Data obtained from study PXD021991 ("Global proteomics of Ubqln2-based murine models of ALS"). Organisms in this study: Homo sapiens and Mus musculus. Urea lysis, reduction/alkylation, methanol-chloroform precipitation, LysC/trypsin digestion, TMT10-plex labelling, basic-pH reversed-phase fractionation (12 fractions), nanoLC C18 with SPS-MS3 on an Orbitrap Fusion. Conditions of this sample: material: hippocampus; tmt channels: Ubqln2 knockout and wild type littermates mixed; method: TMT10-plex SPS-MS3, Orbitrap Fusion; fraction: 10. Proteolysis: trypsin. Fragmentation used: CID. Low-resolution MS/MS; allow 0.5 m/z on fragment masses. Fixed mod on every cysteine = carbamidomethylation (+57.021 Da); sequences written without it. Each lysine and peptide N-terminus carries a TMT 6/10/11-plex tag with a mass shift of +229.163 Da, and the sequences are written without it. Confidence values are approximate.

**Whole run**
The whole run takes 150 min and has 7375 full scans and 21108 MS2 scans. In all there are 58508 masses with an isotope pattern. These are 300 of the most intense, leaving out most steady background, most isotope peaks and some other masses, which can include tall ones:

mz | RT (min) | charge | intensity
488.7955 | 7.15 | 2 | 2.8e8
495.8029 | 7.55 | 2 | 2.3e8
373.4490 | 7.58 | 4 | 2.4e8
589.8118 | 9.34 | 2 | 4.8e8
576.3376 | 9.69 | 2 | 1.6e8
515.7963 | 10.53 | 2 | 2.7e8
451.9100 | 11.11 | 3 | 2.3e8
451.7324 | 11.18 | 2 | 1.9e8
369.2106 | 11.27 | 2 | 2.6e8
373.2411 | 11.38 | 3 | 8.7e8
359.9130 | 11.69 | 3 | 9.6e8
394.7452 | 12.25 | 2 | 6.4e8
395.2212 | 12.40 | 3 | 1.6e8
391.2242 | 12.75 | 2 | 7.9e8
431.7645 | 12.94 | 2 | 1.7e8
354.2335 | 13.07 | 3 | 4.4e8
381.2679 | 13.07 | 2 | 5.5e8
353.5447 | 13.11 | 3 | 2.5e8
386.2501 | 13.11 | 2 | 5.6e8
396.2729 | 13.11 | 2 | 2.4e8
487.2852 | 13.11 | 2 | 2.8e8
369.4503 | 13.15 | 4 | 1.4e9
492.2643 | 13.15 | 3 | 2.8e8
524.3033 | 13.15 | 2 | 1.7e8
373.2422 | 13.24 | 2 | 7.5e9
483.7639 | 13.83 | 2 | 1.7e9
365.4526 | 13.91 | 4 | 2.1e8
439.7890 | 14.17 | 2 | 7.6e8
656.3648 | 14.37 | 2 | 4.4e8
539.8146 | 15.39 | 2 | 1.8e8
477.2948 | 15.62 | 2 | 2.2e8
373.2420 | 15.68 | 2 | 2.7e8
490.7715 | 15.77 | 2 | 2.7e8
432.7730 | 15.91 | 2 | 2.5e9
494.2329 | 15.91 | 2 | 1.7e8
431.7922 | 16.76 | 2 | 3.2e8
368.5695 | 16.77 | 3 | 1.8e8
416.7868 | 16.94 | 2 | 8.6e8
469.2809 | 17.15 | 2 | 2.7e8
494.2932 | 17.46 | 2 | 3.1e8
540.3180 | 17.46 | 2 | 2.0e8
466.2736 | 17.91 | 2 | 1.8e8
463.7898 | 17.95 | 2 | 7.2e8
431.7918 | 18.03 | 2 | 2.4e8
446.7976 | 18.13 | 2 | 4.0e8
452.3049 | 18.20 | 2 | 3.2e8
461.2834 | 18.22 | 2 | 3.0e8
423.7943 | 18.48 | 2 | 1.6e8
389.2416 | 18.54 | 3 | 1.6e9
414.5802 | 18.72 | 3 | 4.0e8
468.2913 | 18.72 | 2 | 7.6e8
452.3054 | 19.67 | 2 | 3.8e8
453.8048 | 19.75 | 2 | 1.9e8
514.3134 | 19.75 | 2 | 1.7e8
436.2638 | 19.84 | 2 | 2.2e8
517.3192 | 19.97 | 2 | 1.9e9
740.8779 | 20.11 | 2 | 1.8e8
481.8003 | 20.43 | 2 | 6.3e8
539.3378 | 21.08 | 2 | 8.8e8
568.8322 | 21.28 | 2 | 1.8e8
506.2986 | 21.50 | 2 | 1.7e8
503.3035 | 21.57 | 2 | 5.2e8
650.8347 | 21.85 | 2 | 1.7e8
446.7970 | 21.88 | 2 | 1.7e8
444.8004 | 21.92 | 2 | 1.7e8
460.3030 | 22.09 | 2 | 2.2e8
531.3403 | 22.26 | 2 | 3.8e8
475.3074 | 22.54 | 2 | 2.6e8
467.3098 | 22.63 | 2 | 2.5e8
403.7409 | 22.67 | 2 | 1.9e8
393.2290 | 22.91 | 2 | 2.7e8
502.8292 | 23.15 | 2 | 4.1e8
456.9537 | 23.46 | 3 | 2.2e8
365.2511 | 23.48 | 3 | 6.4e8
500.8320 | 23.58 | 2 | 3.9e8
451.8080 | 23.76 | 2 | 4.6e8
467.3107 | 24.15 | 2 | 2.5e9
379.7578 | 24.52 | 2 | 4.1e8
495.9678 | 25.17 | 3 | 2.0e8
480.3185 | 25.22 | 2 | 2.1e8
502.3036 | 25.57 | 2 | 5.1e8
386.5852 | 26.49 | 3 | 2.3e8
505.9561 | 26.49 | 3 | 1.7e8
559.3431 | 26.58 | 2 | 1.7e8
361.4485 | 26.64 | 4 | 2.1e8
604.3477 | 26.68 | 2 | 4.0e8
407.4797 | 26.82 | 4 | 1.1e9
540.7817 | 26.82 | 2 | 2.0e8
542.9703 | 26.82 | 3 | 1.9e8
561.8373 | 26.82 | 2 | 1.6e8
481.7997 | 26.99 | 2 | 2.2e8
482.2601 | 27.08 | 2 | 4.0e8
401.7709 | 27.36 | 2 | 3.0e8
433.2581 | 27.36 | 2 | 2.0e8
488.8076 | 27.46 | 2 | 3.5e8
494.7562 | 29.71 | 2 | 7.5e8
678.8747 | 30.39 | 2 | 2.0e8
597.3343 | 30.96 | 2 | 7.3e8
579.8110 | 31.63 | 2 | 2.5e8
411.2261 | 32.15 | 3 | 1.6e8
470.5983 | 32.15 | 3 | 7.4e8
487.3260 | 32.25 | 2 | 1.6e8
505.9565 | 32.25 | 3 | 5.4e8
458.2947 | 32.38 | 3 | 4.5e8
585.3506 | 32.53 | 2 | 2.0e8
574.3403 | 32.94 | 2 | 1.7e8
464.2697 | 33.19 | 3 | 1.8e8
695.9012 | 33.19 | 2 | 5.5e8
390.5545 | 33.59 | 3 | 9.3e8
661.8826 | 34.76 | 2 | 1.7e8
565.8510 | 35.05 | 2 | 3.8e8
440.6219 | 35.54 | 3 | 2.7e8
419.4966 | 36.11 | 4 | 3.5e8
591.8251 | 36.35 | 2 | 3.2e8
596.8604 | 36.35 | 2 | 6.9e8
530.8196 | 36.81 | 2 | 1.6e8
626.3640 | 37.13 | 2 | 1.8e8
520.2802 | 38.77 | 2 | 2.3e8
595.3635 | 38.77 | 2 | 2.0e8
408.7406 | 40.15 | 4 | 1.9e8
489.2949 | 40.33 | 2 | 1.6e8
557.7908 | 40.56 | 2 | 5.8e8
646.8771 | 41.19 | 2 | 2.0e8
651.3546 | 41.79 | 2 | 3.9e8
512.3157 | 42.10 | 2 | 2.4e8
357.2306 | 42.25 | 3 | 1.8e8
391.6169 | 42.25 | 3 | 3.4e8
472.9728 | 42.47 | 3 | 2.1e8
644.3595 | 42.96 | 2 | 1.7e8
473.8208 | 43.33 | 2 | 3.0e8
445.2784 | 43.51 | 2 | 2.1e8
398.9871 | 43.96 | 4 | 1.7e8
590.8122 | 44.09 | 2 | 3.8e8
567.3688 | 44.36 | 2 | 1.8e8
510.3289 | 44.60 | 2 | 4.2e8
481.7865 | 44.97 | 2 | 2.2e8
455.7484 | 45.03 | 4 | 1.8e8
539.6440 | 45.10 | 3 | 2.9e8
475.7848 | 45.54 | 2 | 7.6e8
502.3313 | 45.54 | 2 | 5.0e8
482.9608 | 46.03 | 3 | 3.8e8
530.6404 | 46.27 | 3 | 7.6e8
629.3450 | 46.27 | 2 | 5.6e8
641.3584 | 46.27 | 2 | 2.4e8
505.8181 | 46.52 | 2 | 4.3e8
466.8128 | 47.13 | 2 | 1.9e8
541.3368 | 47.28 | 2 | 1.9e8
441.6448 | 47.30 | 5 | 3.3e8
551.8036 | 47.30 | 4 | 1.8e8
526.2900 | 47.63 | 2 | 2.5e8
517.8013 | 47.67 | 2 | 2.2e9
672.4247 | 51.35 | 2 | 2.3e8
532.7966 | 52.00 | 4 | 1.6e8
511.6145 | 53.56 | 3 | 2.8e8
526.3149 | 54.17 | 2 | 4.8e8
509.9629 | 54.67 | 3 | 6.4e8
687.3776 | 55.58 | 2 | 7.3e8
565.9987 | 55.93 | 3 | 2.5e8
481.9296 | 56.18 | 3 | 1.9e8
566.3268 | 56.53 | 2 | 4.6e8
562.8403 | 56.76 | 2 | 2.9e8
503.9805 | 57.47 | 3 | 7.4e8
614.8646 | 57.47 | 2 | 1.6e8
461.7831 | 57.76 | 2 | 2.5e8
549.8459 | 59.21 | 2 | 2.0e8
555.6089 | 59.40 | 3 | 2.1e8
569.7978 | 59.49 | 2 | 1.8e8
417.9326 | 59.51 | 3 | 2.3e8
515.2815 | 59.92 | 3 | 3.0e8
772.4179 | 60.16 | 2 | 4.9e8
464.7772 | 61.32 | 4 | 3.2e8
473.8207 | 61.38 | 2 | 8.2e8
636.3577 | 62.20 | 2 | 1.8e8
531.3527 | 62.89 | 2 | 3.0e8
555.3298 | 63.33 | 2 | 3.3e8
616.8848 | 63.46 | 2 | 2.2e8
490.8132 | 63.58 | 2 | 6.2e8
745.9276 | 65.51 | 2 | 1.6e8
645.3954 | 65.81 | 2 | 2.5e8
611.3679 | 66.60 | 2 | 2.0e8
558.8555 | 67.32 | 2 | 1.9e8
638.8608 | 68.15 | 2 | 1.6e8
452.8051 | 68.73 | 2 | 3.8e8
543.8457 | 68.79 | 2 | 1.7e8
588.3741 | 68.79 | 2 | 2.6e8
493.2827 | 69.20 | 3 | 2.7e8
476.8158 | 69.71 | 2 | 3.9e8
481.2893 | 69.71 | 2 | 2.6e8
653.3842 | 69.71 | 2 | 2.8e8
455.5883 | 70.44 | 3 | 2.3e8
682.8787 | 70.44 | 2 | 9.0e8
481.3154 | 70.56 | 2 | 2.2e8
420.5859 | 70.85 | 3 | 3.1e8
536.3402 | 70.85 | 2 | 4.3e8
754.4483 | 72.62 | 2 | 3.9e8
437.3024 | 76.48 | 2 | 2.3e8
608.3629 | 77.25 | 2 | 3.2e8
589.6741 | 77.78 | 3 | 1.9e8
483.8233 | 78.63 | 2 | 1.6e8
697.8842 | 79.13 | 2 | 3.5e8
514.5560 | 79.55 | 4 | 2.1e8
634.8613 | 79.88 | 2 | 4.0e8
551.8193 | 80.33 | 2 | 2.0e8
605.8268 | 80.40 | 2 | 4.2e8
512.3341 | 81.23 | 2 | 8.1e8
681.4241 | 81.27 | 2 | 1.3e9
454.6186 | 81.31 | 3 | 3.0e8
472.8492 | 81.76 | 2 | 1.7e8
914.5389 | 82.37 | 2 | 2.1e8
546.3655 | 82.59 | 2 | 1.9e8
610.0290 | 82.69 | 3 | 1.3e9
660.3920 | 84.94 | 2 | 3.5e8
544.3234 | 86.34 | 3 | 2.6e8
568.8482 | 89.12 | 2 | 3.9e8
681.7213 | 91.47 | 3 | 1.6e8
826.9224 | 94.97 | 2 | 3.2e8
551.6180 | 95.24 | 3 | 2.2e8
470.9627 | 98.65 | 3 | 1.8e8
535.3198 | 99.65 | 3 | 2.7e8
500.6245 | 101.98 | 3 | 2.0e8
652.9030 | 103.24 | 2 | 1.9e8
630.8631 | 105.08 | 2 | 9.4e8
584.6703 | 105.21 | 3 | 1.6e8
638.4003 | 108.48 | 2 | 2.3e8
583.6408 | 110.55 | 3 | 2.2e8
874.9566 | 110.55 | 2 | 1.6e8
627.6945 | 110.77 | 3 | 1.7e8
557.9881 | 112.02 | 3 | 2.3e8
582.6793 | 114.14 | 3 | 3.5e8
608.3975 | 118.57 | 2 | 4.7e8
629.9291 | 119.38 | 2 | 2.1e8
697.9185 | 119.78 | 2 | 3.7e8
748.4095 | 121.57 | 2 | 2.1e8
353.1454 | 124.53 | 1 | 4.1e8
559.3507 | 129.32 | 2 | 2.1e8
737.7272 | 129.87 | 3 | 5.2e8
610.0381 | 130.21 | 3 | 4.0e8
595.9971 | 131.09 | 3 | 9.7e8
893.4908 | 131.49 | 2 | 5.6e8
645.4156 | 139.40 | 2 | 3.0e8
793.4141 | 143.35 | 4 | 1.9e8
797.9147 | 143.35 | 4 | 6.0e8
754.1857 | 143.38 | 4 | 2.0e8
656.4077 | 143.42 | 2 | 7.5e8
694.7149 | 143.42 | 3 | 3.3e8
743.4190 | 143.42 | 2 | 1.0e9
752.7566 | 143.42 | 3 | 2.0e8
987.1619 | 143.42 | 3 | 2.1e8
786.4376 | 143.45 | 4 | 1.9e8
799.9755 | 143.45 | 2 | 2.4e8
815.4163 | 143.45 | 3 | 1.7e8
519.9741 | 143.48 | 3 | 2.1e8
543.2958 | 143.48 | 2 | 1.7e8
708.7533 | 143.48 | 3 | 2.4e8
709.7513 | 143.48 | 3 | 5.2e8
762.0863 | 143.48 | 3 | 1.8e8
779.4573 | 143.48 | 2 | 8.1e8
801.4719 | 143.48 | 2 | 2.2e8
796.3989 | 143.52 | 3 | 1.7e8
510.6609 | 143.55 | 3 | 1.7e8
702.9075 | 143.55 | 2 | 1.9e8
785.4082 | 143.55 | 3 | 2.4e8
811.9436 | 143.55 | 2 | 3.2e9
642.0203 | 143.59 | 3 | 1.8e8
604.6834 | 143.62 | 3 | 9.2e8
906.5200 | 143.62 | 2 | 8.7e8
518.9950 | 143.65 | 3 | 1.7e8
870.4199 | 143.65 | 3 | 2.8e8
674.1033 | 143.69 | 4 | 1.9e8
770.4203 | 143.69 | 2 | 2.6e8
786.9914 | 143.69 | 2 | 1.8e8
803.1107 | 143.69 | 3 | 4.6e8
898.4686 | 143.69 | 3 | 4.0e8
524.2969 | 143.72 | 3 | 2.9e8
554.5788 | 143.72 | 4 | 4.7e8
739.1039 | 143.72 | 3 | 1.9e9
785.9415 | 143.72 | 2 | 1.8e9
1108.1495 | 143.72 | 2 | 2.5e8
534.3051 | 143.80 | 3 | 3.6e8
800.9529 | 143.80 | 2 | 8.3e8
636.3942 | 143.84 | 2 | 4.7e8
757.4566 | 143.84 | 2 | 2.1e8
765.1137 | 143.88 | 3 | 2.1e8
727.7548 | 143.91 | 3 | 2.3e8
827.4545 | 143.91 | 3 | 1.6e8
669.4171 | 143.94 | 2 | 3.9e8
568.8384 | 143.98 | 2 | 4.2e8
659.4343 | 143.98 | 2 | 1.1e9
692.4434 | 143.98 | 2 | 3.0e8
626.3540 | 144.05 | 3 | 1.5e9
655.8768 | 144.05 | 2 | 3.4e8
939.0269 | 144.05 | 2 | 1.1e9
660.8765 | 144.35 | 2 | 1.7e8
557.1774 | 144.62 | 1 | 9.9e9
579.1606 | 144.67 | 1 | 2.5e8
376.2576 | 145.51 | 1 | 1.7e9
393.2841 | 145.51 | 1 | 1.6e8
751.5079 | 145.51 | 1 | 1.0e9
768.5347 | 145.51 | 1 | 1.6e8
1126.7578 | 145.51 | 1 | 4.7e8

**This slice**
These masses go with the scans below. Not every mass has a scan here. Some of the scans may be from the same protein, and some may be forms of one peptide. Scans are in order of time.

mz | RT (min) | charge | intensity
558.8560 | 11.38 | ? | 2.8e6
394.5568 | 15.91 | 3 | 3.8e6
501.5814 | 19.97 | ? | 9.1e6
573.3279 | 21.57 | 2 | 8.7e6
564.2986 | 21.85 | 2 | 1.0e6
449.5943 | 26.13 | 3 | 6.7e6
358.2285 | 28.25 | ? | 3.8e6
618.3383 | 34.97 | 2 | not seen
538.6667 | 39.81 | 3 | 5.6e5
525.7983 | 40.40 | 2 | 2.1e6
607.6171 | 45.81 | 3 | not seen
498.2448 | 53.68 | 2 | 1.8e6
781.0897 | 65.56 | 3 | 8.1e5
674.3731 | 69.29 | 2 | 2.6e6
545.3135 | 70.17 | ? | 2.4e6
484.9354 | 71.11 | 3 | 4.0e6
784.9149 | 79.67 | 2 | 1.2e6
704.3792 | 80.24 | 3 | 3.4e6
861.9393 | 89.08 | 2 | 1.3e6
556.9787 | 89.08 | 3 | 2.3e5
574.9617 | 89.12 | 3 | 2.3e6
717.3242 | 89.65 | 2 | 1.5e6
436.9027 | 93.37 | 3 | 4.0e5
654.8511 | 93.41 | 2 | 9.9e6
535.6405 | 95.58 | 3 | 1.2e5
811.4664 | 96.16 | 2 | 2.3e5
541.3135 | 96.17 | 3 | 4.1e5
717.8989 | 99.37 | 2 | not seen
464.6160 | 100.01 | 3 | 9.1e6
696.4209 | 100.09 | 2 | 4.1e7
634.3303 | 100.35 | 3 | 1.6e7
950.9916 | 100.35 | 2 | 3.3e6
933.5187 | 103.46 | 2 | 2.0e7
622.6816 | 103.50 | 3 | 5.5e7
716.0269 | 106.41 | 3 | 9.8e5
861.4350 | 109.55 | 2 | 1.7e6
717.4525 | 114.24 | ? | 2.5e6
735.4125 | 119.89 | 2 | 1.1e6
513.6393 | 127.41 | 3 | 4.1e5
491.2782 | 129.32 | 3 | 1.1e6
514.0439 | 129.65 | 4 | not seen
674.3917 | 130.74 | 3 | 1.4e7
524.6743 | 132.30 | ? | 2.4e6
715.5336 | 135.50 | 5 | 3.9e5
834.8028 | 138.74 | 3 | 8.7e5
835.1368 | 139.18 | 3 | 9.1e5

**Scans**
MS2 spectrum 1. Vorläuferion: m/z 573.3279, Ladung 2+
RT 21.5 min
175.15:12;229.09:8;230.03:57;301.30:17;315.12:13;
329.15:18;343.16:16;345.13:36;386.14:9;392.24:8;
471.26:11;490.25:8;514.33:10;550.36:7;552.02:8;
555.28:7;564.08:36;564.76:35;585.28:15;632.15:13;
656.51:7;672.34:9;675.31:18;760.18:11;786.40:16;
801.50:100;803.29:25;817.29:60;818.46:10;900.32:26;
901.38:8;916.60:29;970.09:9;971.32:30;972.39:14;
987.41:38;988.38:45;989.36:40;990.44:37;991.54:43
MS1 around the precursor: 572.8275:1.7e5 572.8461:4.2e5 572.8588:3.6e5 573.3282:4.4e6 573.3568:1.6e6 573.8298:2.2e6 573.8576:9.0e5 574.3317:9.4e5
Proposed sequence: VGQASEVAR
Estimated probability: 0.99
Source protein: Cell division cycle 5-like protein (Cdc5l, Q6A068)
Peak identities: 801.50 (b6) | 817.29 (y8) | 345.13 (y3) | 564.08 (p-H2O++) | 971.32 (b8) | 900.32 (b7) | 329.15 (b1) | 301.30 (a1) | 585.28 (b4) | 972.39 (b8 isotope) | 632.15 (y6) | 175.15 (y1) | 760.18 (y7) | 514.33 (b3) | 818.46 (y8 isotope) | 672.34 (b5) | 386.14 (b2) | 901.38 (b7 isotope)

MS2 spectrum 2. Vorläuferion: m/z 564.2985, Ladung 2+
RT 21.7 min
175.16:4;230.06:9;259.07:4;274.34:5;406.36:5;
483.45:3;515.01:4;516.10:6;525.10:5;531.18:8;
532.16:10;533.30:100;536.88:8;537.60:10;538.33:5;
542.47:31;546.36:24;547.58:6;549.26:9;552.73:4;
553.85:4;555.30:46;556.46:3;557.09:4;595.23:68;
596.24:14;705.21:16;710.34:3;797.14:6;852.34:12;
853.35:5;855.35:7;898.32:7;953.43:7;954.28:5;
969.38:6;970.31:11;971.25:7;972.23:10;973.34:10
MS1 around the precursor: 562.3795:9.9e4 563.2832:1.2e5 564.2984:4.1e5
Proposed sequence: TSDTAFTR
Estimated probability: 0.99
Source protein: ATP-binding cassette sub-family A member 7 (Abca7, Q91V24)
Peak identities: 533.30 (b3) | 595.23 (y5) | 555.30 (p-H2O++) | 705.21 (b5) | 596.24 (y5 isotope) | 852.34 (b6) | 953.43 (b7) | 853.35 (b6 isotope) | 954.28 (b7 isotope) | 259.07 (y2-NH3) | 175.16 (y1) | 710.34 (y6)

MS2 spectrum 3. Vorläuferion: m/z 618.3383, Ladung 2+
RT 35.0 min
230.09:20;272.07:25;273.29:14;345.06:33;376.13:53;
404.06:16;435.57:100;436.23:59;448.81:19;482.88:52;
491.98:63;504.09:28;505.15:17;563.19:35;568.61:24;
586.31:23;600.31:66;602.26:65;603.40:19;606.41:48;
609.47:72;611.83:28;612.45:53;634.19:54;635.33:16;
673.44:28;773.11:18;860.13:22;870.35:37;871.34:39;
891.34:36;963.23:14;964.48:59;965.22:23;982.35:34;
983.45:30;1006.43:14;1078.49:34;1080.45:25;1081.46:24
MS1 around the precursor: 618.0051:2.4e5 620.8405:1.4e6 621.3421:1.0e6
Proposed sequence: N(deam)SMAPEK
Estimated probability: 0.98
Source protein: Heme oxygenase 2 (Hmox2, O70252)
Peak identities: 609.47 (p-H2O++) | 602.26 (y3) | 634.19 (b4) | 376.13 (y1) | 891.34 (y6) | 563.19 (b3) | 345.06 (b1) | 673.44 (y4) | 603.40 (y3 isotope) | 635.33 (b4 isotope) | 404.06 (a2)

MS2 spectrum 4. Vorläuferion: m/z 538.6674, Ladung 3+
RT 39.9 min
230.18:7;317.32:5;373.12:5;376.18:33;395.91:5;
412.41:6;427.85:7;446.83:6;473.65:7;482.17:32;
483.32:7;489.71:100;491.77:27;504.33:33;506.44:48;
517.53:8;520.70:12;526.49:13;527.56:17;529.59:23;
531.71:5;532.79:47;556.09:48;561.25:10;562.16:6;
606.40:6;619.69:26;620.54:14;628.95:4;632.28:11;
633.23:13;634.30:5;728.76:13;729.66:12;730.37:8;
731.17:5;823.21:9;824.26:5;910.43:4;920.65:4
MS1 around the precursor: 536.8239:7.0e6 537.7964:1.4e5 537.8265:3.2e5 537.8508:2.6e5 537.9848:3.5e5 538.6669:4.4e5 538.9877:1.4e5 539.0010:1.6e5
Proposed sequence: RVQIQQAANK
Estimated probability: 0.90
Source protein: Ral guanine nucleotide dissociation stimulator-like 1 (Rgl1, Q60695)
Peak identities: 532.79 (p-H2O+++) | 376.18 (y1) | 491.77 (b6++) | 619.69 (b9++) | 527.56 (b7++) | 632.28 (y4) | 561.25 (y3) | 427.85 (b5++)

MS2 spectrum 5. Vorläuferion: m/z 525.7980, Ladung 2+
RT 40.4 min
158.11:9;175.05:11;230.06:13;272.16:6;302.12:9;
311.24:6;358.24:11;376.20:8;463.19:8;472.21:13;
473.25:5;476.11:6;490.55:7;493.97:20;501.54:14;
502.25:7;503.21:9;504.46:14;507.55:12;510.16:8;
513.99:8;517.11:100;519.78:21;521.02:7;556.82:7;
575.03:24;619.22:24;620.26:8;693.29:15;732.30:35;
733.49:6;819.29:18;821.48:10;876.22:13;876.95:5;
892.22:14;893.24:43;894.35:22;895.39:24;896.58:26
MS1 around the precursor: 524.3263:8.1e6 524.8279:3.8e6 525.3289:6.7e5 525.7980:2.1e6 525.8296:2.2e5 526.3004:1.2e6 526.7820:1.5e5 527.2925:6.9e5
Proposed sequence: QNFLSGR
Estimated probability: 0.85
Source protein: Putative ATP-dependent RNA helicase DHX57 (Dhx57, Q6P5D3)
Peak identities: 517.11 (p-H2O++) | 732.30 (b4) | 619.22 (b3) | 819.29 (b5) | 693.29 (y6) | 472.21 (b2) | 358.24 (b1) | 175.05 (y1) | 302.12 (y3-NH3) | 620.26 (b3 isotope) | 733.49 (b4 isotope) | 473.25 (b2 isotope)

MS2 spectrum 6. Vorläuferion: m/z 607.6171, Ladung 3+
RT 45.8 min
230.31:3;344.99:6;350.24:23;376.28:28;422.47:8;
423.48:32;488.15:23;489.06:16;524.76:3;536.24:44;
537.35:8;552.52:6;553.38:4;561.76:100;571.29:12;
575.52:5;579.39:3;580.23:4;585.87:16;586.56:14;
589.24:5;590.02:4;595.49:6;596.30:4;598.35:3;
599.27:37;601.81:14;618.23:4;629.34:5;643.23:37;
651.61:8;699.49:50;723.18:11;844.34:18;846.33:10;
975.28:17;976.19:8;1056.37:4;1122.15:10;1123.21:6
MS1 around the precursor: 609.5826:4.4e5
Proposed sequence: NEGQDAMM(ox)YCK
Estimated probability: 0.99
Source protein: Neuroplastin (Nptn, P97300)
Peak identities: 561.76 (b8++) | 699.49 (y3) | 536.24 (y2) | 643.23 (b9++) | 423.48 (y4++) | 376.28 (y1) | 488.15 (b7++) | 350.24 (y3++) | 844.34 (b6) | 975.28 (b7) | 601.81 (p-H2O+++) | 723.18 (b10++) | 846.33 (y4) | 976.19 (b7 isotope) | 537.35 (y2 isotope) | 524.76 (y6++)

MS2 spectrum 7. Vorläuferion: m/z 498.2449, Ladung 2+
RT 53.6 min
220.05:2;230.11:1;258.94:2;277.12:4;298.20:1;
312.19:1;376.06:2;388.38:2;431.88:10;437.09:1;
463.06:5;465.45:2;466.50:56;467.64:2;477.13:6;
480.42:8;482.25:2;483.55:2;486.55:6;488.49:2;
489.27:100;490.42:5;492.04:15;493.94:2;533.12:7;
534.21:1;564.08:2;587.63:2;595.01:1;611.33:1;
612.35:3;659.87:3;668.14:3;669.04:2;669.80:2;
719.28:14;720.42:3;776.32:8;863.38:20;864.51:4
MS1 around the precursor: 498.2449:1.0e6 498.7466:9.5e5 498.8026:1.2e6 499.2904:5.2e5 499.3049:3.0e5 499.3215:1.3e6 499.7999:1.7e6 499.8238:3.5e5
Proposed sequence: MATWGSN
Estimated probability: 0.95
Source protein: Glutathione S-transferase Mu 7 (Gstm7, Q80W21)
Peak identities: 489.27 (p-H2O++) | 863.38 (b6) | 719.28 (b4) | 776.32 (b5) | 533.12 (b3) | 463.06 (y4) | 864.51 (b6 isotope) | 277.12 (y3) | 720.42 (b4 isotope) | 220.05 (y2) | 534.21 (b3 isotope)

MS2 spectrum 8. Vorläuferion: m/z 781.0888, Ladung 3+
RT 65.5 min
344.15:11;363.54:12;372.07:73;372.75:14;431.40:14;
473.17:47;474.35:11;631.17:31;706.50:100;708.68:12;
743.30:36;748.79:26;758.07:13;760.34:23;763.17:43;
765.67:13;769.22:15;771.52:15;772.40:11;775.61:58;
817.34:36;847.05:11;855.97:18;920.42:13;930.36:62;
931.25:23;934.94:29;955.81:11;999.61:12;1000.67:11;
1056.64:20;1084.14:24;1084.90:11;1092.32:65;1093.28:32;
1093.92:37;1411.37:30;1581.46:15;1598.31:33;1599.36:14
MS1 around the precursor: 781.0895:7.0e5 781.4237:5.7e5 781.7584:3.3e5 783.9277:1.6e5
Proposed sequence: NSAEEGLPANSALDNRPK
Estimated probability: 0.99
Source protein: 1-phosphatidylinositol 3-phosphate 5-kinase (Pikfyve, Q9Z1T6)
Peak identities: 706.50 (y11++) | 372.07 (y4++) | 930.36 (b7) | 473.17 (y2) | 763.17 (y12++) | 743.30 (y4) | 817.34 (b6) | 631.17 (b4) | 1411.37 (y11) | 934.94 (b16++) | 760.34 (b5) | 931.25 (b7 isotope) | 855.97 (y14++) | 920.42 (y15++) | 999.61 (y17++) | 344.15 (b1) | 474.35 (y2 isotope) | 955.81 (y16++) | 847.05 (y14-H2O++)

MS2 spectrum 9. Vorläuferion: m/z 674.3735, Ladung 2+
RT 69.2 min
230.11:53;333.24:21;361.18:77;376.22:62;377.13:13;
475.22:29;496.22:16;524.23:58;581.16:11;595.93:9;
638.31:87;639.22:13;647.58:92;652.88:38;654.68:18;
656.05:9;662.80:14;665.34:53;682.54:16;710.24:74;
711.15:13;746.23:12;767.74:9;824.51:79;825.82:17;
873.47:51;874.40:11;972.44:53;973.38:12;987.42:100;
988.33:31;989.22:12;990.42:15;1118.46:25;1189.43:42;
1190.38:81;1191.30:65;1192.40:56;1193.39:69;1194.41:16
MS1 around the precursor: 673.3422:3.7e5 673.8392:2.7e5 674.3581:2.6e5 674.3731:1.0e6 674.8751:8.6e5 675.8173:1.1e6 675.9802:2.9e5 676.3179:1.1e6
Proposed sequence: MYGEYVK
Estimated probability: 0.99
Source protein: FYVE, RhoGEF and PH domain-containing protein 4 (Fgd4, Q91ZT5) (or a close relative)
Peak identities: 987.42 (y6) | 638.31 (y3) | 824.51 (y5) | 361.18 (b1) | 710.24 (b4) | 376.22 (y1) | 524.23 (b2) | 665.34 (p-H2O++) | 972.44 (b6) | 873.47 (b5) | 988.33 (y6 isotope) | 475.22 (y2) | 333.24 (a1) | 496.22 (a2) | 711.15 (b4 isotope) | 639.22 (y3 isotope) | 377.13 (y1 isotope) | 973.38 (b6 isotope) | 581.16 (b3) | 874.40 (b5 isotope)

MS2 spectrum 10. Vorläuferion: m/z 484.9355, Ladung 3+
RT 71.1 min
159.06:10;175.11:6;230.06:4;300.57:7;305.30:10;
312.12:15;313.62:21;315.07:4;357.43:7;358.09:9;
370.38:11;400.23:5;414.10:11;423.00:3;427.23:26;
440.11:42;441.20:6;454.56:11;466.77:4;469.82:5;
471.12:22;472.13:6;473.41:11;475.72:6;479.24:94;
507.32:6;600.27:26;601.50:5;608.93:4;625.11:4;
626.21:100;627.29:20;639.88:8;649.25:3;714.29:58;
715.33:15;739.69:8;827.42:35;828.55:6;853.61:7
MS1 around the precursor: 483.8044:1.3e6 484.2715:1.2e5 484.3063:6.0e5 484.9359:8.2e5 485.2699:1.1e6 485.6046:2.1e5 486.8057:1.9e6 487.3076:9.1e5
Proposed sequence: QLENIWQHR
Estimated probability: 0.99
Source protein: Triple functional domain protein (Trio, Q0KL02)
Peak identities: 626.21 (y4) | 714.29 (b4) | 440.11 (y3) | 827.42 (b5) | 600.27 (b3) | 427.23 (y6++) | 471.12 (b2) | 313.62 (y4++) | 627.29 (y4 isotope) | 312.12 (y2) | 715.33 (b4 isotope) | 414.10 (b5++) | 370.38 (y5++) | 159.06 (imm(W)) | 358.09 (b1 or b4++) | 639.88 (b8++) | 507.32 (b6++) | 175.11 (y1) | 828.55 (b5 isotope) | 472.13 (b2 isotope) | 441.20 (y3 isotope)

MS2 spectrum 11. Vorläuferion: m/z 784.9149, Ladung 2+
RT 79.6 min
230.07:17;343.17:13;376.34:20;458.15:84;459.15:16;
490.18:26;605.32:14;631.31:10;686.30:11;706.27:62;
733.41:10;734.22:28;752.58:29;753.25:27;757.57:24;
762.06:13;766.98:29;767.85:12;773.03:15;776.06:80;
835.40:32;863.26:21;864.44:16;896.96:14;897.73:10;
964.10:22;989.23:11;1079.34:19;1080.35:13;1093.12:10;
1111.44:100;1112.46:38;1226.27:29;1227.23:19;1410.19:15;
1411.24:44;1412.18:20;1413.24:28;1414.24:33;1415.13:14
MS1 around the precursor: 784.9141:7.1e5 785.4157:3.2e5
Proposed sequence: LDFEESENK
Estimated probability: 0.99
Source protein: Bromodomain-containing protein 8 (Brd8, Q8R3B7)
Peak identities: 1111.44 (y7) | 458.15 (b2) | 776.06 (p-H2O++) | 706.27 (y4) | 1112.46 (y7 isotope) | 835.40 (y5) | 734.22 (b4) | 490.18 (y2) | 863.26 (b5) | 376.34 (y1) | 1079.34 (b7) | 459.15 (b2 isotope) | 605.32 (b3) | 1080.35 (b7 isotope) | 343.17 (b1)

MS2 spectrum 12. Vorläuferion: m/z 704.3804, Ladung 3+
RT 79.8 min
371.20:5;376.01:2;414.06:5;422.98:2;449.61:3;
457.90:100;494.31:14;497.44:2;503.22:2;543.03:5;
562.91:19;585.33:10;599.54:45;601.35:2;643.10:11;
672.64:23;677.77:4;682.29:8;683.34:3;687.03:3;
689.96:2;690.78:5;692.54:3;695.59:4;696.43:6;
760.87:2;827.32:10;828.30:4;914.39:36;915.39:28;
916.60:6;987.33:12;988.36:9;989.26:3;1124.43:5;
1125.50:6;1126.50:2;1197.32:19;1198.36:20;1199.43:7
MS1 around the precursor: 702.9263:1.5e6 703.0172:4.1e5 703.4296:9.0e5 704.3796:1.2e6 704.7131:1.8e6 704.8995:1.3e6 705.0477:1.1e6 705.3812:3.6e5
Proposed sequence: DSAPQVCPIPPEQSK
Estimated probability: 0.90
Source protein: Serine/threonine-protein kinase MRCK beta (Cdc42bpb, Q7TT50)
Peak identities: 457.90 (y6++) | 599.54 (b9++) | 914.39 (y6) | 562.91 (y8++) | 494.31 (b7++) | 987.33 (b7) | 643.10 (y9++) | 827.32 (b6) | 988.36 (b7 isotope) | 696.43 (b11++) | 1124.43 (y8) | 828.30 (b6 isotope) | 692.54 (y10++) | 503.22 (b3) | 760.87 (b12++) | 376.01 (y1)

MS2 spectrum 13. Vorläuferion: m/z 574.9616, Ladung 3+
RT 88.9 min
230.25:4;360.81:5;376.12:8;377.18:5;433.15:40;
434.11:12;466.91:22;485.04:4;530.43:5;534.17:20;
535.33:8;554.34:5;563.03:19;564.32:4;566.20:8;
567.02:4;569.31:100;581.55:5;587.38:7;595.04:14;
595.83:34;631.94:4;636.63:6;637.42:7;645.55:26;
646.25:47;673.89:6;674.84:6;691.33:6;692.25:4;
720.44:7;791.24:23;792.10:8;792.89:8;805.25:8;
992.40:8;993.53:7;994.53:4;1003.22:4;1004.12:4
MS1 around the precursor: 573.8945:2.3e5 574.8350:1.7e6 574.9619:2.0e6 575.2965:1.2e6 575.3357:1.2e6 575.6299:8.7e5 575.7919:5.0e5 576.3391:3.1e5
Proposed sequence: CICQPDWTGK
Estimated probability: 0.98
Source protein: Disintegrin and metalloproteinase domain-containing protein 11 (Adam11, Q9R1V4)
Peak identities: 646.25 (b8++) | 433.15 (y2) | 791.24 (b4) | 466.91 (y6++) | 534.17 (y3) | 595.04 (b7++) | 434.11 (y2 isotope) | 376.12 (y1) | 792.10 (b4 isotope) | 535.33 (y3 isotope) | 720.44 (y4) | 636.63 (b8-H2O++) | 360.81 (y4++) | 1003.22 (b6)

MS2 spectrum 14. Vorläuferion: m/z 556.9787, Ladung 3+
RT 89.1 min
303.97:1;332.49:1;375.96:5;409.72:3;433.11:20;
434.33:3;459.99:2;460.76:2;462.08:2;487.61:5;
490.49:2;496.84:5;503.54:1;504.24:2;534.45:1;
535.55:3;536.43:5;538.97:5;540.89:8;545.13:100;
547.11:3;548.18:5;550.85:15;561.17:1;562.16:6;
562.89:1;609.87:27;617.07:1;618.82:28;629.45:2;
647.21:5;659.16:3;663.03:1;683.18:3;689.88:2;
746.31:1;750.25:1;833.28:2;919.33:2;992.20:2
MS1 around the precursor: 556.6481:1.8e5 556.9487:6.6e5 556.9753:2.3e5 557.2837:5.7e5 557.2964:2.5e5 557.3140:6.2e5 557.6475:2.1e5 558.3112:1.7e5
Proposed sequence: ASSPSLFSTEGK
Estimated probability: 0.60
Could also be: FTSSPGLSTEGK [0.10]
Peak identities (first sequence): 545.13 (b9-H2O++ or y3-NH3) | 618.82 (b10++) | 609.87 (b10-H2O++) | 433.11 (y2) | 550.85 (p-H2O+++) | 562.16 (y3) | 647.21 (b11++) | 659.16 (b5) | 919.33 (b7)

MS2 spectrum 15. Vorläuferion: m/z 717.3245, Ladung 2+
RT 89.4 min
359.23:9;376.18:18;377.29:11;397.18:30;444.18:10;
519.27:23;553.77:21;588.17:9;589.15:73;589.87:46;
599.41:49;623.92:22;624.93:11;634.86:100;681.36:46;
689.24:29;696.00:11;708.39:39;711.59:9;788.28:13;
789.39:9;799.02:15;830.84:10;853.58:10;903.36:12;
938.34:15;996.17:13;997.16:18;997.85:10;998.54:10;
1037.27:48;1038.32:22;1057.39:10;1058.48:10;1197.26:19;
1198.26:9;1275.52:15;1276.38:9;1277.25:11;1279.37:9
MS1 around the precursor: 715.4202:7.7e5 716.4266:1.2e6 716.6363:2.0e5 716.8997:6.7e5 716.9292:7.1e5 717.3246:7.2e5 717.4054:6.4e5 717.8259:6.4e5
Proposed sequence: QGYACEVCAF
Estimated probability: 0.70
Source protein: Serine/threonine-protein kinase MRCK beta (Cdc42bpb, Q7TT50), if the peptide is right
Peak identities: 1037.27 (b7) | 708.39 (p-H2O++) | 397.18 (y3 or b2-H2O) | 1038.32 (b7 isotope) | 1197.26 (b8) | 938.34 (b6) | 1198.26 (b8 isotope)

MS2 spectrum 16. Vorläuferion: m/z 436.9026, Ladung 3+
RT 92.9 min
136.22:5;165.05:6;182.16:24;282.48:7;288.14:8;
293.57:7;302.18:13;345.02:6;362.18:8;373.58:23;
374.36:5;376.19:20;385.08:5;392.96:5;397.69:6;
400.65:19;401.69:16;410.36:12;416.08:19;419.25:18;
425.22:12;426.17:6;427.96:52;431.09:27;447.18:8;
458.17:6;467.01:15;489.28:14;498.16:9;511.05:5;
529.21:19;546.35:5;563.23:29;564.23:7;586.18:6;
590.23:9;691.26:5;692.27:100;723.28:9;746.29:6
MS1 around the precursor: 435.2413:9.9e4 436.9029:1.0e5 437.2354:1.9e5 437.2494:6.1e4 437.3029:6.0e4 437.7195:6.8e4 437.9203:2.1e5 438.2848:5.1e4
Proposed sequence: LDQCFQLR
Estimated probability: 0.99
Source protein: Triple functional domain protein (Trio, Q0KL02) (or a close relative)
Peak identities: 563.23 (y4) | 431.09 (p-H2O+++) | 373.58 (b4++) | 416.08 (y3) | 723.28 (y5) | 362.18 (y5++) | 288.14 (y2) | 447.18 (b5++) | 564.23 (y4 isotope) | 746.29 (b4) | 458.17 (b2) | 586.18 (b3)

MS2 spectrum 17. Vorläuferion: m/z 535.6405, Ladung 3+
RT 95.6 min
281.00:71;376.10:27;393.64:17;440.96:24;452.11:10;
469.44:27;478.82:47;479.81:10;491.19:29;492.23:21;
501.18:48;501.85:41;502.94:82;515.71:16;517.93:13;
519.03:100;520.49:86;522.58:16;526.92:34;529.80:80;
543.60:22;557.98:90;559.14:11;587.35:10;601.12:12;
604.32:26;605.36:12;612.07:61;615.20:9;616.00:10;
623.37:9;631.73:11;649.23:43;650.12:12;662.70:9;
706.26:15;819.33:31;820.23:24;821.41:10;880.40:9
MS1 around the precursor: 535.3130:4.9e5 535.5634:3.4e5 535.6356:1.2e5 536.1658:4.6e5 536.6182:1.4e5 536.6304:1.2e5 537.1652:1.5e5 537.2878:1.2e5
Proposed sequence: DLTFLHEGSK
Estimated probability: 0.70
Source protein: Rap guanine nucleotide exchange factor-like 1 (Rapgefl1, Q68EF8), if the peptide is right
Peak identities: 529.80 (p-H2O+++) | 478.82 (b6++) | 649.23 (y4) | 819.33 (b5) | 376.10 (y1) | 393.64 (y5++) | 706.26 (b4) | 650.12 (y4 isotope) | 615.20 (b9++)

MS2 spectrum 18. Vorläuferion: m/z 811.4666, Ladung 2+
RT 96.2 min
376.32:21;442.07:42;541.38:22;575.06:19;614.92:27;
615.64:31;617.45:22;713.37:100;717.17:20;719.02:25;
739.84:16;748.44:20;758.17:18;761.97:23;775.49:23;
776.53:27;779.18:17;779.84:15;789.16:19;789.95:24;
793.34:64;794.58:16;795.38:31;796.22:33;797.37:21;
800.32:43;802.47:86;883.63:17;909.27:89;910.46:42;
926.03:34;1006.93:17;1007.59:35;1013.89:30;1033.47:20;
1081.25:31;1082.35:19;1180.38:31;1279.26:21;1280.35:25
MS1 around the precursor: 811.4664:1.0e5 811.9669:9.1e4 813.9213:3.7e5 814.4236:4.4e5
Proposed sequence: LVVGDLGPGGQQPR
Estimated probability: 0.90
Source protein: BBSome complex member BBS1 (Bbs1, Q3V3N7)
Peak identities: 713.37 (b5) | 909.27 (y9) | 802.47 (p-H2O++) | 910.46 (y9 isotope) | 442.07 (b2) | 796.22 (y8) | 1081.25 (y11) | 1180.38 (y12) | 541.38 (b3 or y11++) | 1279.26 (y13) | 797.37 (y8 isotope) | 1082.35 (y11 isotope) | 779.18 (y8-NH3)

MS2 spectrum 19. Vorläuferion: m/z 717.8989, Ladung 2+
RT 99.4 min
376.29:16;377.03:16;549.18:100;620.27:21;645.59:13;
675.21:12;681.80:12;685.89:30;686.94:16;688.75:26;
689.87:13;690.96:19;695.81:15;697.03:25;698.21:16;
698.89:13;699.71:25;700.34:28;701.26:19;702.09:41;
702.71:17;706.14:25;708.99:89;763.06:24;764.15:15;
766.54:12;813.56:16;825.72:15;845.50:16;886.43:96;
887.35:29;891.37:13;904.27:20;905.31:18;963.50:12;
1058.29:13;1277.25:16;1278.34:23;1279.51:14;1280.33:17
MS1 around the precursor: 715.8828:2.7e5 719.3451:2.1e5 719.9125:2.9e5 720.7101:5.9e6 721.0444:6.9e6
Proposed sequence: FGDAVGSVQLGR
Estimated probability: 0.85
Source protein: Junctional cadherin 5-associated protein (Jcad, Q5DTX6)
Peak identities: 549.18 (b3) | 886.43 (y9) | 708.99 (p-H2O++) | 887.35 (y9 isotope) | 620.27 (b4) | 845.50 (b7-H2O) | 377.03 (b1) | 1058.29 (y11)

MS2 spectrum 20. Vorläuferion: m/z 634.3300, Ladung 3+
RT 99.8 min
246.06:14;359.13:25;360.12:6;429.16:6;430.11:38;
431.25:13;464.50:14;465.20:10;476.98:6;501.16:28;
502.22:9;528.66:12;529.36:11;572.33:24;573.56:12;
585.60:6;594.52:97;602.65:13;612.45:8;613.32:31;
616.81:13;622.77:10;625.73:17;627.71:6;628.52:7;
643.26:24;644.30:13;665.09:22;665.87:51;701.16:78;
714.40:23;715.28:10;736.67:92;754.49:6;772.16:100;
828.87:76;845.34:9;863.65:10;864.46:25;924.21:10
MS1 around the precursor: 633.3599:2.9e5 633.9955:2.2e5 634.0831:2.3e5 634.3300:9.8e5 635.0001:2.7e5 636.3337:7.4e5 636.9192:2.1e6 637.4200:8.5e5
Proposed sequence: QGPTDEAQMAAAAALAR
Estimated probability: 0.99
Source protein: UBX domain-containing protein 6 (Ubxn6, Q99PL6)
Peak identities: 772.16 (y16++ or b14++) | 594.52 (b9++) | 736.67 (b13++) | 701.16 (b12++) | 828.87 (b15++) | 430.11 (y4) | 613.32 (b4) | 501.16 (y5) | 359.13 (y3) | 572.33 (y6) | 643.26 (y7) | 714.40 (y8) | 665.09 (b11++) | 246.06 (y2) | 644.30 (y7 isotope) | 431.25 (y4 isotope) | 528.66 (b8++) | 715.28 (y8 isotope) | 502.22 (y5 isotope) | 845.34 (y9) | 628.52 (p-H2O+++) | 360.12 (y3 isotope) | 429.16 (b6++)

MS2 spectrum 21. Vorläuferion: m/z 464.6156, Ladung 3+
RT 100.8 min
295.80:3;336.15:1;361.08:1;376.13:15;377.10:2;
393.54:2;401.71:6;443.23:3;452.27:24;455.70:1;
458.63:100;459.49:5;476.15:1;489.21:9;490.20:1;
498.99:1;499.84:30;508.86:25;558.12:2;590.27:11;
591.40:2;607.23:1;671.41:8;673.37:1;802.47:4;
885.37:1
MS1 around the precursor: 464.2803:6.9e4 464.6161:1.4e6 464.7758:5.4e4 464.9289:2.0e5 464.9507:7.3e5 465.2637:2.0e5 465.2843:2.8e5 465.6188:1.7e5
Proposed sequence: EAQLMTLK
Estimated probability: 0.99
Source protein: Glycerol-3-phosphate dehydrogenase, mitochondrial (Gpd2, Q64521)
Peak identities: 458.63 (p-H2O+++) | 499.84 (b7-H2O++) | 508.86 (b7++) | 452.27 (b6++) | 376.13 (y1) | 590.27 (y3) | 489.21 (y2) | 671.41 (b4) | 401.71 (b5++) | 802.47 (b5) | 443.23 (b6-H2O++) | 295.80 (y3++) | 377.10 (y1 isotope) | 591.40 (y3 isotope) | 490.20 (y2 isotope)

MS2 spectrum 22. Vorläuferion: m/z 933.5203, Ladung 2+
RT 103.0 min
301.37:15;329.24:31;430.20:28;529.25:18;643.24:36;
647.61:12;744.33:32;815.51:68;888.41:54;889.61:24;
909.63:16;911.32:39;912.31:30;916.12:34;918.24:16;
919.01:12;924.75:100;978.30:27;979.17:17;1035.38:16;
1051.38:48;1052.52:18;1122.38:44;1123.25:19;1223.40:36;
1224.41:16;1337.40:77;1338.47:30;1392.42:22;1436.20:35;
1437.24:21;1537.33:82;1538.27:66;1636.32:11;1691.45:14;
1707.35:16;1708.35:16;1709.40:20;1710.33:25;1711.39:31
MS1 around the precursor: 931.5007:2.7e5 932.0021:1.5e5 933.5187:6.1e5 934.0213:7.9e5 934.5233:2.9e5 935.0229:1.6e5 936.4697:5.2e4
Proposed sequence: VTVNTAYGSNGVSVLR
Estimated probability: 0.99
Source protein: Neuroplastin (Nptn, P97300)
Peak identities: 924.75 (p-H2O++) | 1537.33 (y15) | 1337.40 (y13) | 815.51 (b6) | 1538.27 (y15 isotope) | 888.41 (y9) | 1051.38 (y10) | 1122.38 (y11) | 643.24 (b4) | 1223.40 (y12) | 744.33 (y7 or b5) | 329.24 (b1) | 1338.47 (y13 isotope) | 430.20 (b2) | 978.30 (b7) | 1392.42 (b12) | 1123.25 (y11 isotope) | 529.25 (b3) | 1052.52 (y10 isotope) | 979.17 (b7 isotope) | 1035.38 (b8) | 1224.41 (y12 isotope)

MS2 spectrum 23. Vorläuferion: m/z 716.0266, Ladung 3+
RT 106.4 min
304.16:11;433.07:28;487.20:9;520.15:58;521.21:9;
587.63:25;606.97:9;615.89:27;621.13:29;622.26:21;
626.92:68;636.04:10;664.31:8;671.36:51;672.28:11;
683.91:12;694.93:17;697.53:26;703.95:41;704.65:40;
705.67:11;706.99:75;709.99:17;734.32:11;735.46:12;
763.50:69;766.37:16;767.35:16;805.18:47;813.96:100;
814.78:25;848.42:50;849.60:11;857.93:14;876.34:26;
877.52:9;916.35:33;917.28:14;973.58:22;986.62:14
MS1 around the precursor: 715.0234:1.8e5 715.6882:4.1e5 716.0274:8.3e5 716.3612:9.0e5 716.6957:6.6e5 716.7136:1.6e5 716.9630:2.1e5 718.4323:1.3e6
Proposed sequence: CSNEPVGPSIAALTSEER
Estimated probability: 0.99
Source protein: Peroxisomal carnitine O-octanoyltransferase (Crot, Q9DC50)
Peak identities: 813.96 (b14++) | 706.99 (b12++) | 763.50 (b13++) | 626.92 (b10-H2O++) | 520.15 (y4) | 671.36 (b11++) | 848.42 (b15-H2O++) | 805.18 (y7) | 916.35 (b6) | 621.13 (y5) | 433.07 (y3) | 615.89 (y12++) | 876.34 (y8) | 587.63 (y11++) | 709.99 (p-H2O+++) | 986.62 (b17++) | 917.28 (b6 isotope) | 304.16 (y2) | 734.32 (y6) | 636.04 (b10++) | 877.52 (y8 isotope) | 521.21 (y4 isotope)

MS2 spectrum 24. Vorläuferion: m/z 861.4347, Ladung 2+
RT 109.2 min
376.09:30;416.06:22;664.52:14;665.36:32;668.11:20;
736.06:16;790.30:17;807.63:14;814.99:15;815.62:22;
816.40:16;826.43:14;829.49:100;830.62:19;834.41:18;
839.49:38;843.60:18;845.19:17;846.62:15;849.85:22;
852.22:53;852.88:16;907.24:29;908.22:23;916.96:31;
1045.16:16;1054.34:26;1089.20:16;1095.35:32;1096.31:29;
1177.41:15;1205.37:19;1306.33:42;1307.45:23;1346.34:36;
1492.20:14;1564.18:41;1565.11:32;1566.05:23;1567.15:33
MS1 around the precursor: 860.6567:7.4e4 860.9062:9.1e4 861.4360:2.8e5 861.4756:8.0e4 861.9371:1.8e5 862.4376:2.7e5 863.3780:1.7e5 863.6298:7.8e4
Proposed sequence: WTCTEFYEK
Estimated probability: 0.99
Source protein: TSC22 domain family protein 1 (Tsc22d1, P62500)
Peak identities: 852.22 (p-H2O++) | 1306.33 (y8) | 1346.34 (b8) | 376.09 (y1) | 907.24 (b5) | 1054.34 (b6) | 1307.45 (y8 isotope) | 416.06 (b1) | 668.11 (y3) | 1205.37 (y7)

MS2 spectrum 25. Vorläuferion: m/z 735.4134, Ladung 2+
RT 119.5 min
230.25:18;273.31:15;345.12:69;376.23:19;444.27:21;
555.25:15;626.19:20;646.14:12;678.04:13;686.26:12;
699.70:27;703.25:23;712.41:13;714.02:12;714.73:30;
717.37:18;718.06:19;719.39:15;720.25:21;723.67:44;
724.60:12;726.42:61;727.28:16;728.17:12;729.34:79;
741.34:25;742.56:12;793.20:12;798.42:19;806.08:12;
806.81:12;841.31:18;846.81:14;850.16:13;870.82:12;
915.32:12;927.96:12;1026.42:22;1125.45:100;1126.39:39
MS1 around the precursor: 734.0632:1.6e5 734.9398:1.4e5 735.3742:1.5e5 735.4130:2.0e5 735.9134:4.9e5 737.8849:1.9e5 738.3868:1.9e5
Proposed sequence: DPLADGVEVLGR
Estimated probability: 0.99
Source protein: Membrane-associated phosphatidylinositol transfer protein 1 (Pitpnm1, O35954)
Peak identities: 1125.45 (y11) | 729.34 (y7) | 345.12 (y3 or b1) | 726.42 (p-H2O++) | 1126.39 (y11 isotope) | 741.34 (b5) | 1026.42 (b8) | 444.27 (y4) | 626.19 (b4) | 798.42 (b6) | 555.25 (b3) | 915.32 (y9)

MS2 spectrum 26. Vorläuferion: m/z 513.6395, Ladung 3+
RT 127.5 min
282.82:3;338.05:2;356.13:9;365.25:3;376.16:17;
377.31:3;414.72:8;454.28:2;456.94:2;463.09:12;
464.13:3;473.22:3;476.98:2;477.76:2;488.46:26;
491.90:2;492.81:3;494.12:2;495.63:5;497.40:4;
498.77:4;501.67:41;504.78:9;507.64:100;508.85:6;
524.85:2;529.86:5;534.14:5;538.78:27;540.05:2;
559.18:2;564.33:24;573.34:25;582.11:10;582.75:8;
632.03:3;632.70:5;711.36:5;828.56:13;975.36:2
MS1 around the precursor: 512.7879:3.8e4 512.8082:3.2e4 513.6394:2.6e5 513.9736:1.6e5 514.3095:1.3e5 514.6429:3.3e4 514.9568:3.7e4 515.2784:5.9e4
Proposed sequence: MLGTPVFTSK
Estimated probability: 0.99
Source protein: Diphthine methyltransferase (Dph7, Q9CYU6)
Peak identities: 507.64 (p-H2O+++) | 538.78 (b8++) | 488.46 (b7++) | 573.34 (b9-H2O++) | 564.33 (y3) | 376.16 (y1) | 828.56 (b6) | 463.09 (y2) | 582.11 (b9++) | 356.13 (b5-H2O++ or y4++) | 504.78 (y7++) | 414.72 (b6++) | 529.86 (b8-H2O++) | 464.13 (y2 isotope) | 365.25 (b5++) | 282.82 (y3++) | 377.31 (y1 isotope) | 454.28 (y6++) | 975.36 (b7)

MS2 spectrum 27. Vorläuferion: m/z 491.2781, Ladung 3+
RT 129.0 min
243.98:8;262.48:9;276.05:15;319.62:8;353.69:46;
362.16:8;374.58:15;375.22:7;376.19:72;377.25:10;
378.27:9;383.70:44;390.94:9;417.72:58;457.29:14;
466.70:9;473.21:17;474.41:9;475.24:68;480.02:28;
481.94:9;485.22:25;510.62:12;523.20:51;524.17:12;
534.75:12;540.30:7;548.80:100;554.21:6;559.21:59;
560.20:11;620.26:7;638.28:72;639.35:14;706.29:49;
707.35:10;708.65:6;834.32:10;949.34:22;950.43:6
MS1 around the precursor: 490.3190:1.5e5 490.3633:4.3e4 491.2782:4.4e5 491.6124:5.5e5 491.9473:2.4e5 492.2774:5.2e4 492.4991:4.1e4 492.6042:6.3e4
Proposed sequence: DTLFQDFK
Estimated probability: 0.99
Source protein: Unconventional myosin-Id (Myo1d, Q5SYD0)
Peak identities: 548.80 (b7++) | 638.28 (y3) | 376.19 (y1) | 475.24 (b6++) | 559.21 (b3) | 417.72 (b5++) | 523.20 (y2) | 706.29 (b4) | 353.69 (b4++) | 383.70 (y4++) | 485.22 (p-H2O+++) | 949.34 (b6) | 374.58 (y4-H2O++) | 639.35 (y3 isotope) | 457.29 (y5++) | 524.17 (y2 isotope) | 560.20 (b3 isotope) | 834.32 (b5) | 377.25 (y1 isotope) | 707.35 (b4 isotope) | 319.62 (y3++) | 620.26 (y3-H2O) | 950.43 (b6 isotope)

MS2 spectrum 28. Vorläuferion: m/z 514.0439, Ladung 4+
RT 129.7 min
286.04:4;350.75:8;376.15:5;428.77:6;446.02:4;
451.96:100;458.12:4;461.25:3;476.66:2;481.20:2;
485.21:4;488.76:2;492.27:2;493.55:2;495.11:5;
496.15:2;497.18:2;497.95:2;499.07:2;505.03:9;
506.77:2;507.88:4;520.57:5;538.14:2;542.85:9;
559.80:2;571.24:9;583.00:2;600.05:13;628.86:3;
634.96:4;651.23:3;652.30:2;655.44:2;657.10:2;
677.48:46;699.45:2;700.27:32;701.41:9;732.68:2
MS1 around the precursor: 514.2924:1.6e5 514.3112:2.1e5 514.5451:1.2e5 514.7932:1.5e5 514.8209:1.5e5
Proposed sequence: DLLEPGCSVLLNHK
Estimated probability: 0.99
Source protein: 26S proteasome regulatory subunit 4 (Psmc1, P62192)
Peak identities: 451.96 (y10+++) | 677.48 (y10++) | 700.27 (b4) | 600.05 (y8++) | 571.24 (b3) | 701.41 (b4 isotope) | 350.75 (b4++) | 376.15 (y1) | 458.12 (b2) | 507.88 (b7++) | 628.86 (y9++)

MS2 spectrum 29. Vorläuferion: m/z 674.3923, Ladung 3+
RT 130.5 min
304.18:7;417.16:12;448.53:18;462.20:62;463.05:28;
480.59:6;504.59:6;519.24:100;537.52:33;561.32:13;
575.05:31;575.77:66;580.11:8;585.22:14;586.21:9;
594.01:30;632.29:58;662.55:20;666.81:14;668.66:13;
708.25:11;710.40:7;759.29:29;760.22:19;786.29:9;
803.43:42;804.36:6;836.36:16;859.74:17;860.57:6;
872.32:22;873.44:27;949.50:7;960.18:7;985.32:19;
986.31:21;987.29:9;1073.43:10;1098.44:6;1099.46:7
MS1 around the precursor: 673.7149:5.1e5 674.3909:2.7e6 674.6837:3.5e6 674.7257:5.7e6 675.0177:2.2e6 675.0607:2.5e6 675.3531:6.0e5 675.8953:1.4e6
Proposed sequence: LVSQEHLLLSSPEALR
Estimated probability: 0.90
Source protein: Protein shisa-7 (Shisa7, Q8C3Q5)
Peak identities: 519.24 (b7++) | 575.77 (b8++) | 462.20 (b6++) | 632.29 (b9++) | 759.29 (y7) | 872.32 (y8) | 985.32 (y9) | 666.81 (b10-NH3++ or b10-H2O++) | 585.22 (y5) | 668.66 (p-H2O+++) | 786.29 (b5) | 1098.44 (y10)

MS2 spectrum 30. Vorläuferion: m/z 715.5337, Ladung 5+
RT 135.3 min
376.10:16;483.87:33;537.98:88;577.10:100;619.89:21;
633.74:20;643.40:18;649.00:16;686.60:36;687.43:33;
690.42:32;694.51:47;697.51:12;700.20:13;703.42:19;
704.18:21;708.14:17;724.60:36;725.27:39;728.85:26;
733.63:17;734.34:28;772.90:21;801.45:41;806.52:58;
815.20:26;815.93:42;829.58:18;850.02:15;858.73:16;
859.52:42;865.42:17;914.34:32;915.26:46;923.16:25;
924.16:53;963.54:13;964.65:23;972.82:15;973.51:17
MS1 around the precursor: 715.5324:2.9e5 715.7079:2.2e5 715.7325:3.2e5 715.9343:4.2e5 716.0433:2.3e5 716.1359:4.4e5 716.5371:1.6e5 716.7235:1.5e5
Proposed sequence: GGHVQLADGSDLSYVEDGTACGPNMLCLDHR
Estimated probability: 0.90
Source protein: Disintegrin and metalloproteinase domain-containing protein 11 (Adam11, Q9R1V4)
Peak identities: 801.45 (y14++) | 690.42 (b12++ or b5-H2O) | 772.90 (y13++) | 633.74 (b11++) | 703.42 (y18+++) | 865.42 (b15++) | 858.73 (y15++) | 850.02 (y15-H2O++) | 972.82 (y17++) | 700.20 (y5)

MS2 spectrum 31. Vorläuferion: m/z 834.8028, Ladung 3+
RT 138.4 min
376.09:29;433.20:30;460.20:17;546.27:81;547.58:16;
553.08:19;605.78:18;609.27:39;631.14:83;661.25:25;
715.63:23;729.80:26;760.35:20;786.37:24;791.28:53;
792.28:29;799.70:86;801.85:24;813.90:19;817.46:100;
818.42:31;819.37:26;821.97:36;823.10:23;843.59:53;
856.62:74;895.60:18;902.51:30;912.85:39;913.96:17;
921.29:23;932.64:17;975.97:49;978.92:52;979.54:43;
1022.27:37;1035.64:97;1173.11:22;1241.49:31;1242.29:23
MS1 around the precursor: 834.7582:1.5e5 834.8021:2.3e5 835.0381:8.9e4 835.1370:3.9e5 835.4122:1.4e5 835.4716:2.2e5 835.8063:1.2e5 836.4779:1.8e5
Proposed sequence: DDSEDLKPVIDGVDGIK
Estimated probability: 0.98
Source protein: Protein kinase C zeta type (Prkcz, Q02956)
Peak identities: 817.46 (y6) | 799.70 (y11++) | 631.14 (b7++) | 546.27 (y3) | 856.62 (y12++) | 843.59 (b11++) | 791.28 (b5) | 978.92 (b14++ or y14++) | 1022.27 (y15++) | 818.42 (y6 isotope) | 1241.49 (y10) | 376.09 (y1) | 792.28 (b5 isotope) | 729.80 (b9++) | 661.25 (y4) | 786.37 (b10++) | 1242.29 (y10 isotope) | 921.29 (b13++) | 760.35 (y5) | 932.64 (y7) | 460.20 (b2)

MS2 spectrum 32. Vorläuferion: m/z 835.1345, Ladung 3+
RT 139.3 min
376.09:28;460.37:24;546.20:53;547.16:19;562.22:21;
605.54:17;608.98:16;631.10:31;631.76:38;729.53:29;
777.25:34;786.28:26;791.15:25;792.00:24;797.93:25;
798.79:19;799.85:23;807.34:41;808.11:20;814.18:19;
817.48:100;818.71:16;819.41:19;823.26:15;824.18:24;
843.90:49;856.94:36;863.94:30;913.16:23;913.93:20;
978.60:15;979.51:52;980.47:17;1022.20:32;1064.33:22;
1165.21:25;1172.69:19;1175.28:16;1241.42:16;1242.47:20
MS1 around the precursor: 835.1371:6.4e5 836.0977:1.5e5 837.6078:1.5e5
Proposed sequence: DDSEDLKPVIDGVDGIK via the M+1 peak
Estimated probability: 0.99
Source protein: Protein kinase C zeta type (Prkcz, Q02956)
Peak identities: 817.48 (y6) | 546.20 (y3) | 843.90 (b11++) | 631.76 (b7++) | 856.94 (y12++) | 777.25 (b10-H2O++ or b10-NH3++) | 1022.20 (y15++) | 729.53 (b9++) | 376.09 (y1) | 786.28 (b10++) | 791.15 (b5) | 799.85 (y11++) | 1064.33 (b16++) | 978.60 (y14++)

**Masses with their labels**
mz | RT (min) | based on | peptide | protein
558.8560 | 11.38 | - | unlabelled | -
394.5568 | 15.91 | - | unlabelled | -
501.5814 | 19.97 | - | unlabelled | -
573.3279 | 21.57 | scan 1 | VGQASEVAR | Cdc5l
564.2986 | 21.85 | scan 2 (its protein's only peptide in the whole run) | TSDTAFTR | Abca7 (rests on one peptide)
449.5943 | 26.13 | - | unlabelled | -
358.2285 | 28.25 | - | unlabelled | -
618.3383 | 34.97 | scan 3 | N(deam)SMAPEK | Hmox2
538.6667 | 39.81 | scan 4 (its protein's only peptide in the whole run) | RVQIQQAANK | Rgl1 (rests on one peptide)
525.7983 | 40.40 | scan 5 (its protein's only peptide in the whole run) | QNFLSGR | Dhx57 (rests on one peptide)
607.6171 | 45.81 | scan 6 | NEGQDAMM(ox)YCK | Nptn
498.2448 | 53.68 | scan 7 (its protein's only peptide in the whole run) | MATWGSN | Gstm7 (rests on one peptide)
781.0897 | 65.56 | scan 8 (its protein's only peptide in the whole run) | NSAEEGLPANSALDNRPK | Pikfyve (rests on one peptide)
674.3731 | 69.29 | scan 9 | MYGEYVK | Fgd4 (or a close relative)
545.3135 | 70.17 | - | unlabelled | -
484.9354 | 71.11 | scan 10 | QLENIWQHR | Trio
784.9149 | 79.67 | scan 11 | LDFEESENK | Brd8
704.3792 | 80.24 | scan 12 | DSAPQVCPIPPEQSK | Cdc42bpb
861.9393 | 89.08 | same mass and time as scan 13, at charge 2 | CICQPDWTGK | Adam11
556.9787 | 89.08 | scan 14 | ASSPSLFSTEGK (uncertain) | -
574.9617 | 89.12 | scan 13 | CICQPDWTGK | Adam11
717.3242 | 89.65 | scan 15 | QGYACEVCAF (uncertain) | Cdc42bpb, if the peptide is right
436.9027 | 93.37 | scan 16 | LDQCFQLR | Trio (or a close relative)
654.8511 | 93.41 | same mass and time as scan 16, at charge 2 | LDQCFQLR | Trio (or a close relative)
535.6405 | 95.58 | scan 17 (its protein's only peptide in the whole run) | DLTFLHEGSK (uncertain) | Rapgefl1, if the peptide is right (rests on one peptide)
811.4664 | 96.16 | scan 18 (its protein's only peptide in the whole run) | LVVGDLGPGGQQPR | Bbs1 (rests on one peptide)
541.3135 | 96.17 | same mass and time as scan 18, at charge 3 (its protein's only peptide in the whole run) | LVVGDLGPGGQQPR | Bbs1 (rests on one peptide)
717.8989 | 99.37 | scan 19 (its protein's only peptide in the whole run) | FGDAVGSVQLGR | Jcad (rests on one peptide)
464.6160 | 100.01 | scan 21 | EAQLMTLK | Gpd2
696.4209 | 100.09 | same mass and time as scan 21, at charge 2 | EAQLMTLK | Gpd2
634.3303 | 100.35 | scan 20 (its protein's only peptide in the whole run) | QGPTDEAQMAAAAALAR | Ubxn6 (rests on one peptide)
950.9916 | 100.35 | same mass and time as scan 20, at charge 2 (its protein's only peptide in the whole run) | QGPTDEAQMAAAAALAR | Ubxn6 (rests on one peptide)
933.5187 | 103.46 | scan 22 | VTVNTAYGSNGVSVLR | Nptn
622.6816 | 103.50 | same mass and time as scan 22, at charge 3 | VTVNTAYGSNGVSVLR | Nptn
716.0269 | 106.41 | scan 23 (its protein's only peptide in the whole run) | CSNEPVGPSIAALTSEER | Crot (rests on one peptide)
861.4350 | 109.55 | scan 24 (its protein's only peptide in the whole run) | WTCTEFYEK | Tsc22d1 (rests on one peptide)
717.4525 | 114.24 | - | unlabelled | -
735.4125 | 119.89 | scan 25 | DPLADGVEVLGR | Pitpnm1
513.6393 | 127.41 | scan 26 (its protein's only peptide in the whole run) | MLGTPVFTSK | Dph7 (rests on one peptide)
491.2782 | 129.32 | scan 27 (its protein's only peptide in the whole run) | DTLFQDFK | Myo1d (rests on one peptide)
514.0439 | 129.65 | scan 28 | DLLEPGCSVLLNHK | Psmc1
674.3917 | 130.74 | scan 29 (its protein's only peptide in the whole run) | LVSQEHLLLSSPEALR | Shisa7 (rests on one peptide)
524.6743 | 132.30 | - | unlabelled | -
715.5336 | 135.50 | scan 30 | GGHVQLADGSDLSYVEDGTACGPNMLCLDHR | Adam11
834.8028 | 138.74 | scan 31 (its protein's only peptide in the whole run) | DDSEDLKPVIDGVDGIK | Prkcz (rests on one peptide)
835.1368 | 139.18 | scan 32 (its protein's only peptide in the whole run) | DDSEDLKPVIDGVDGIK via the M+1 peak | Prkcz (rests on one peptide)

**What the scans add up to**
- Scans 6 and 22: 2 peptides of Neuroplastin (Nptn, P97300). These scans cover residues 87-102 and 249-259 of its 397 residues.
- Scans 10 and 16: 2 peptides of Triple functional domain protein (Trio, Q0KL02). These scans cover residues 336-343 and 550-558 of its 3102 residues. 1 of the peptides could also come from a close relative.
- Scans 13 and 30: 2 peptides of Disintegrin and metalloproteinase domain-containing protein 11 (Adam11, Q9R1V4). These scans cover residues 639-669 and 702-711 of its 773 residues.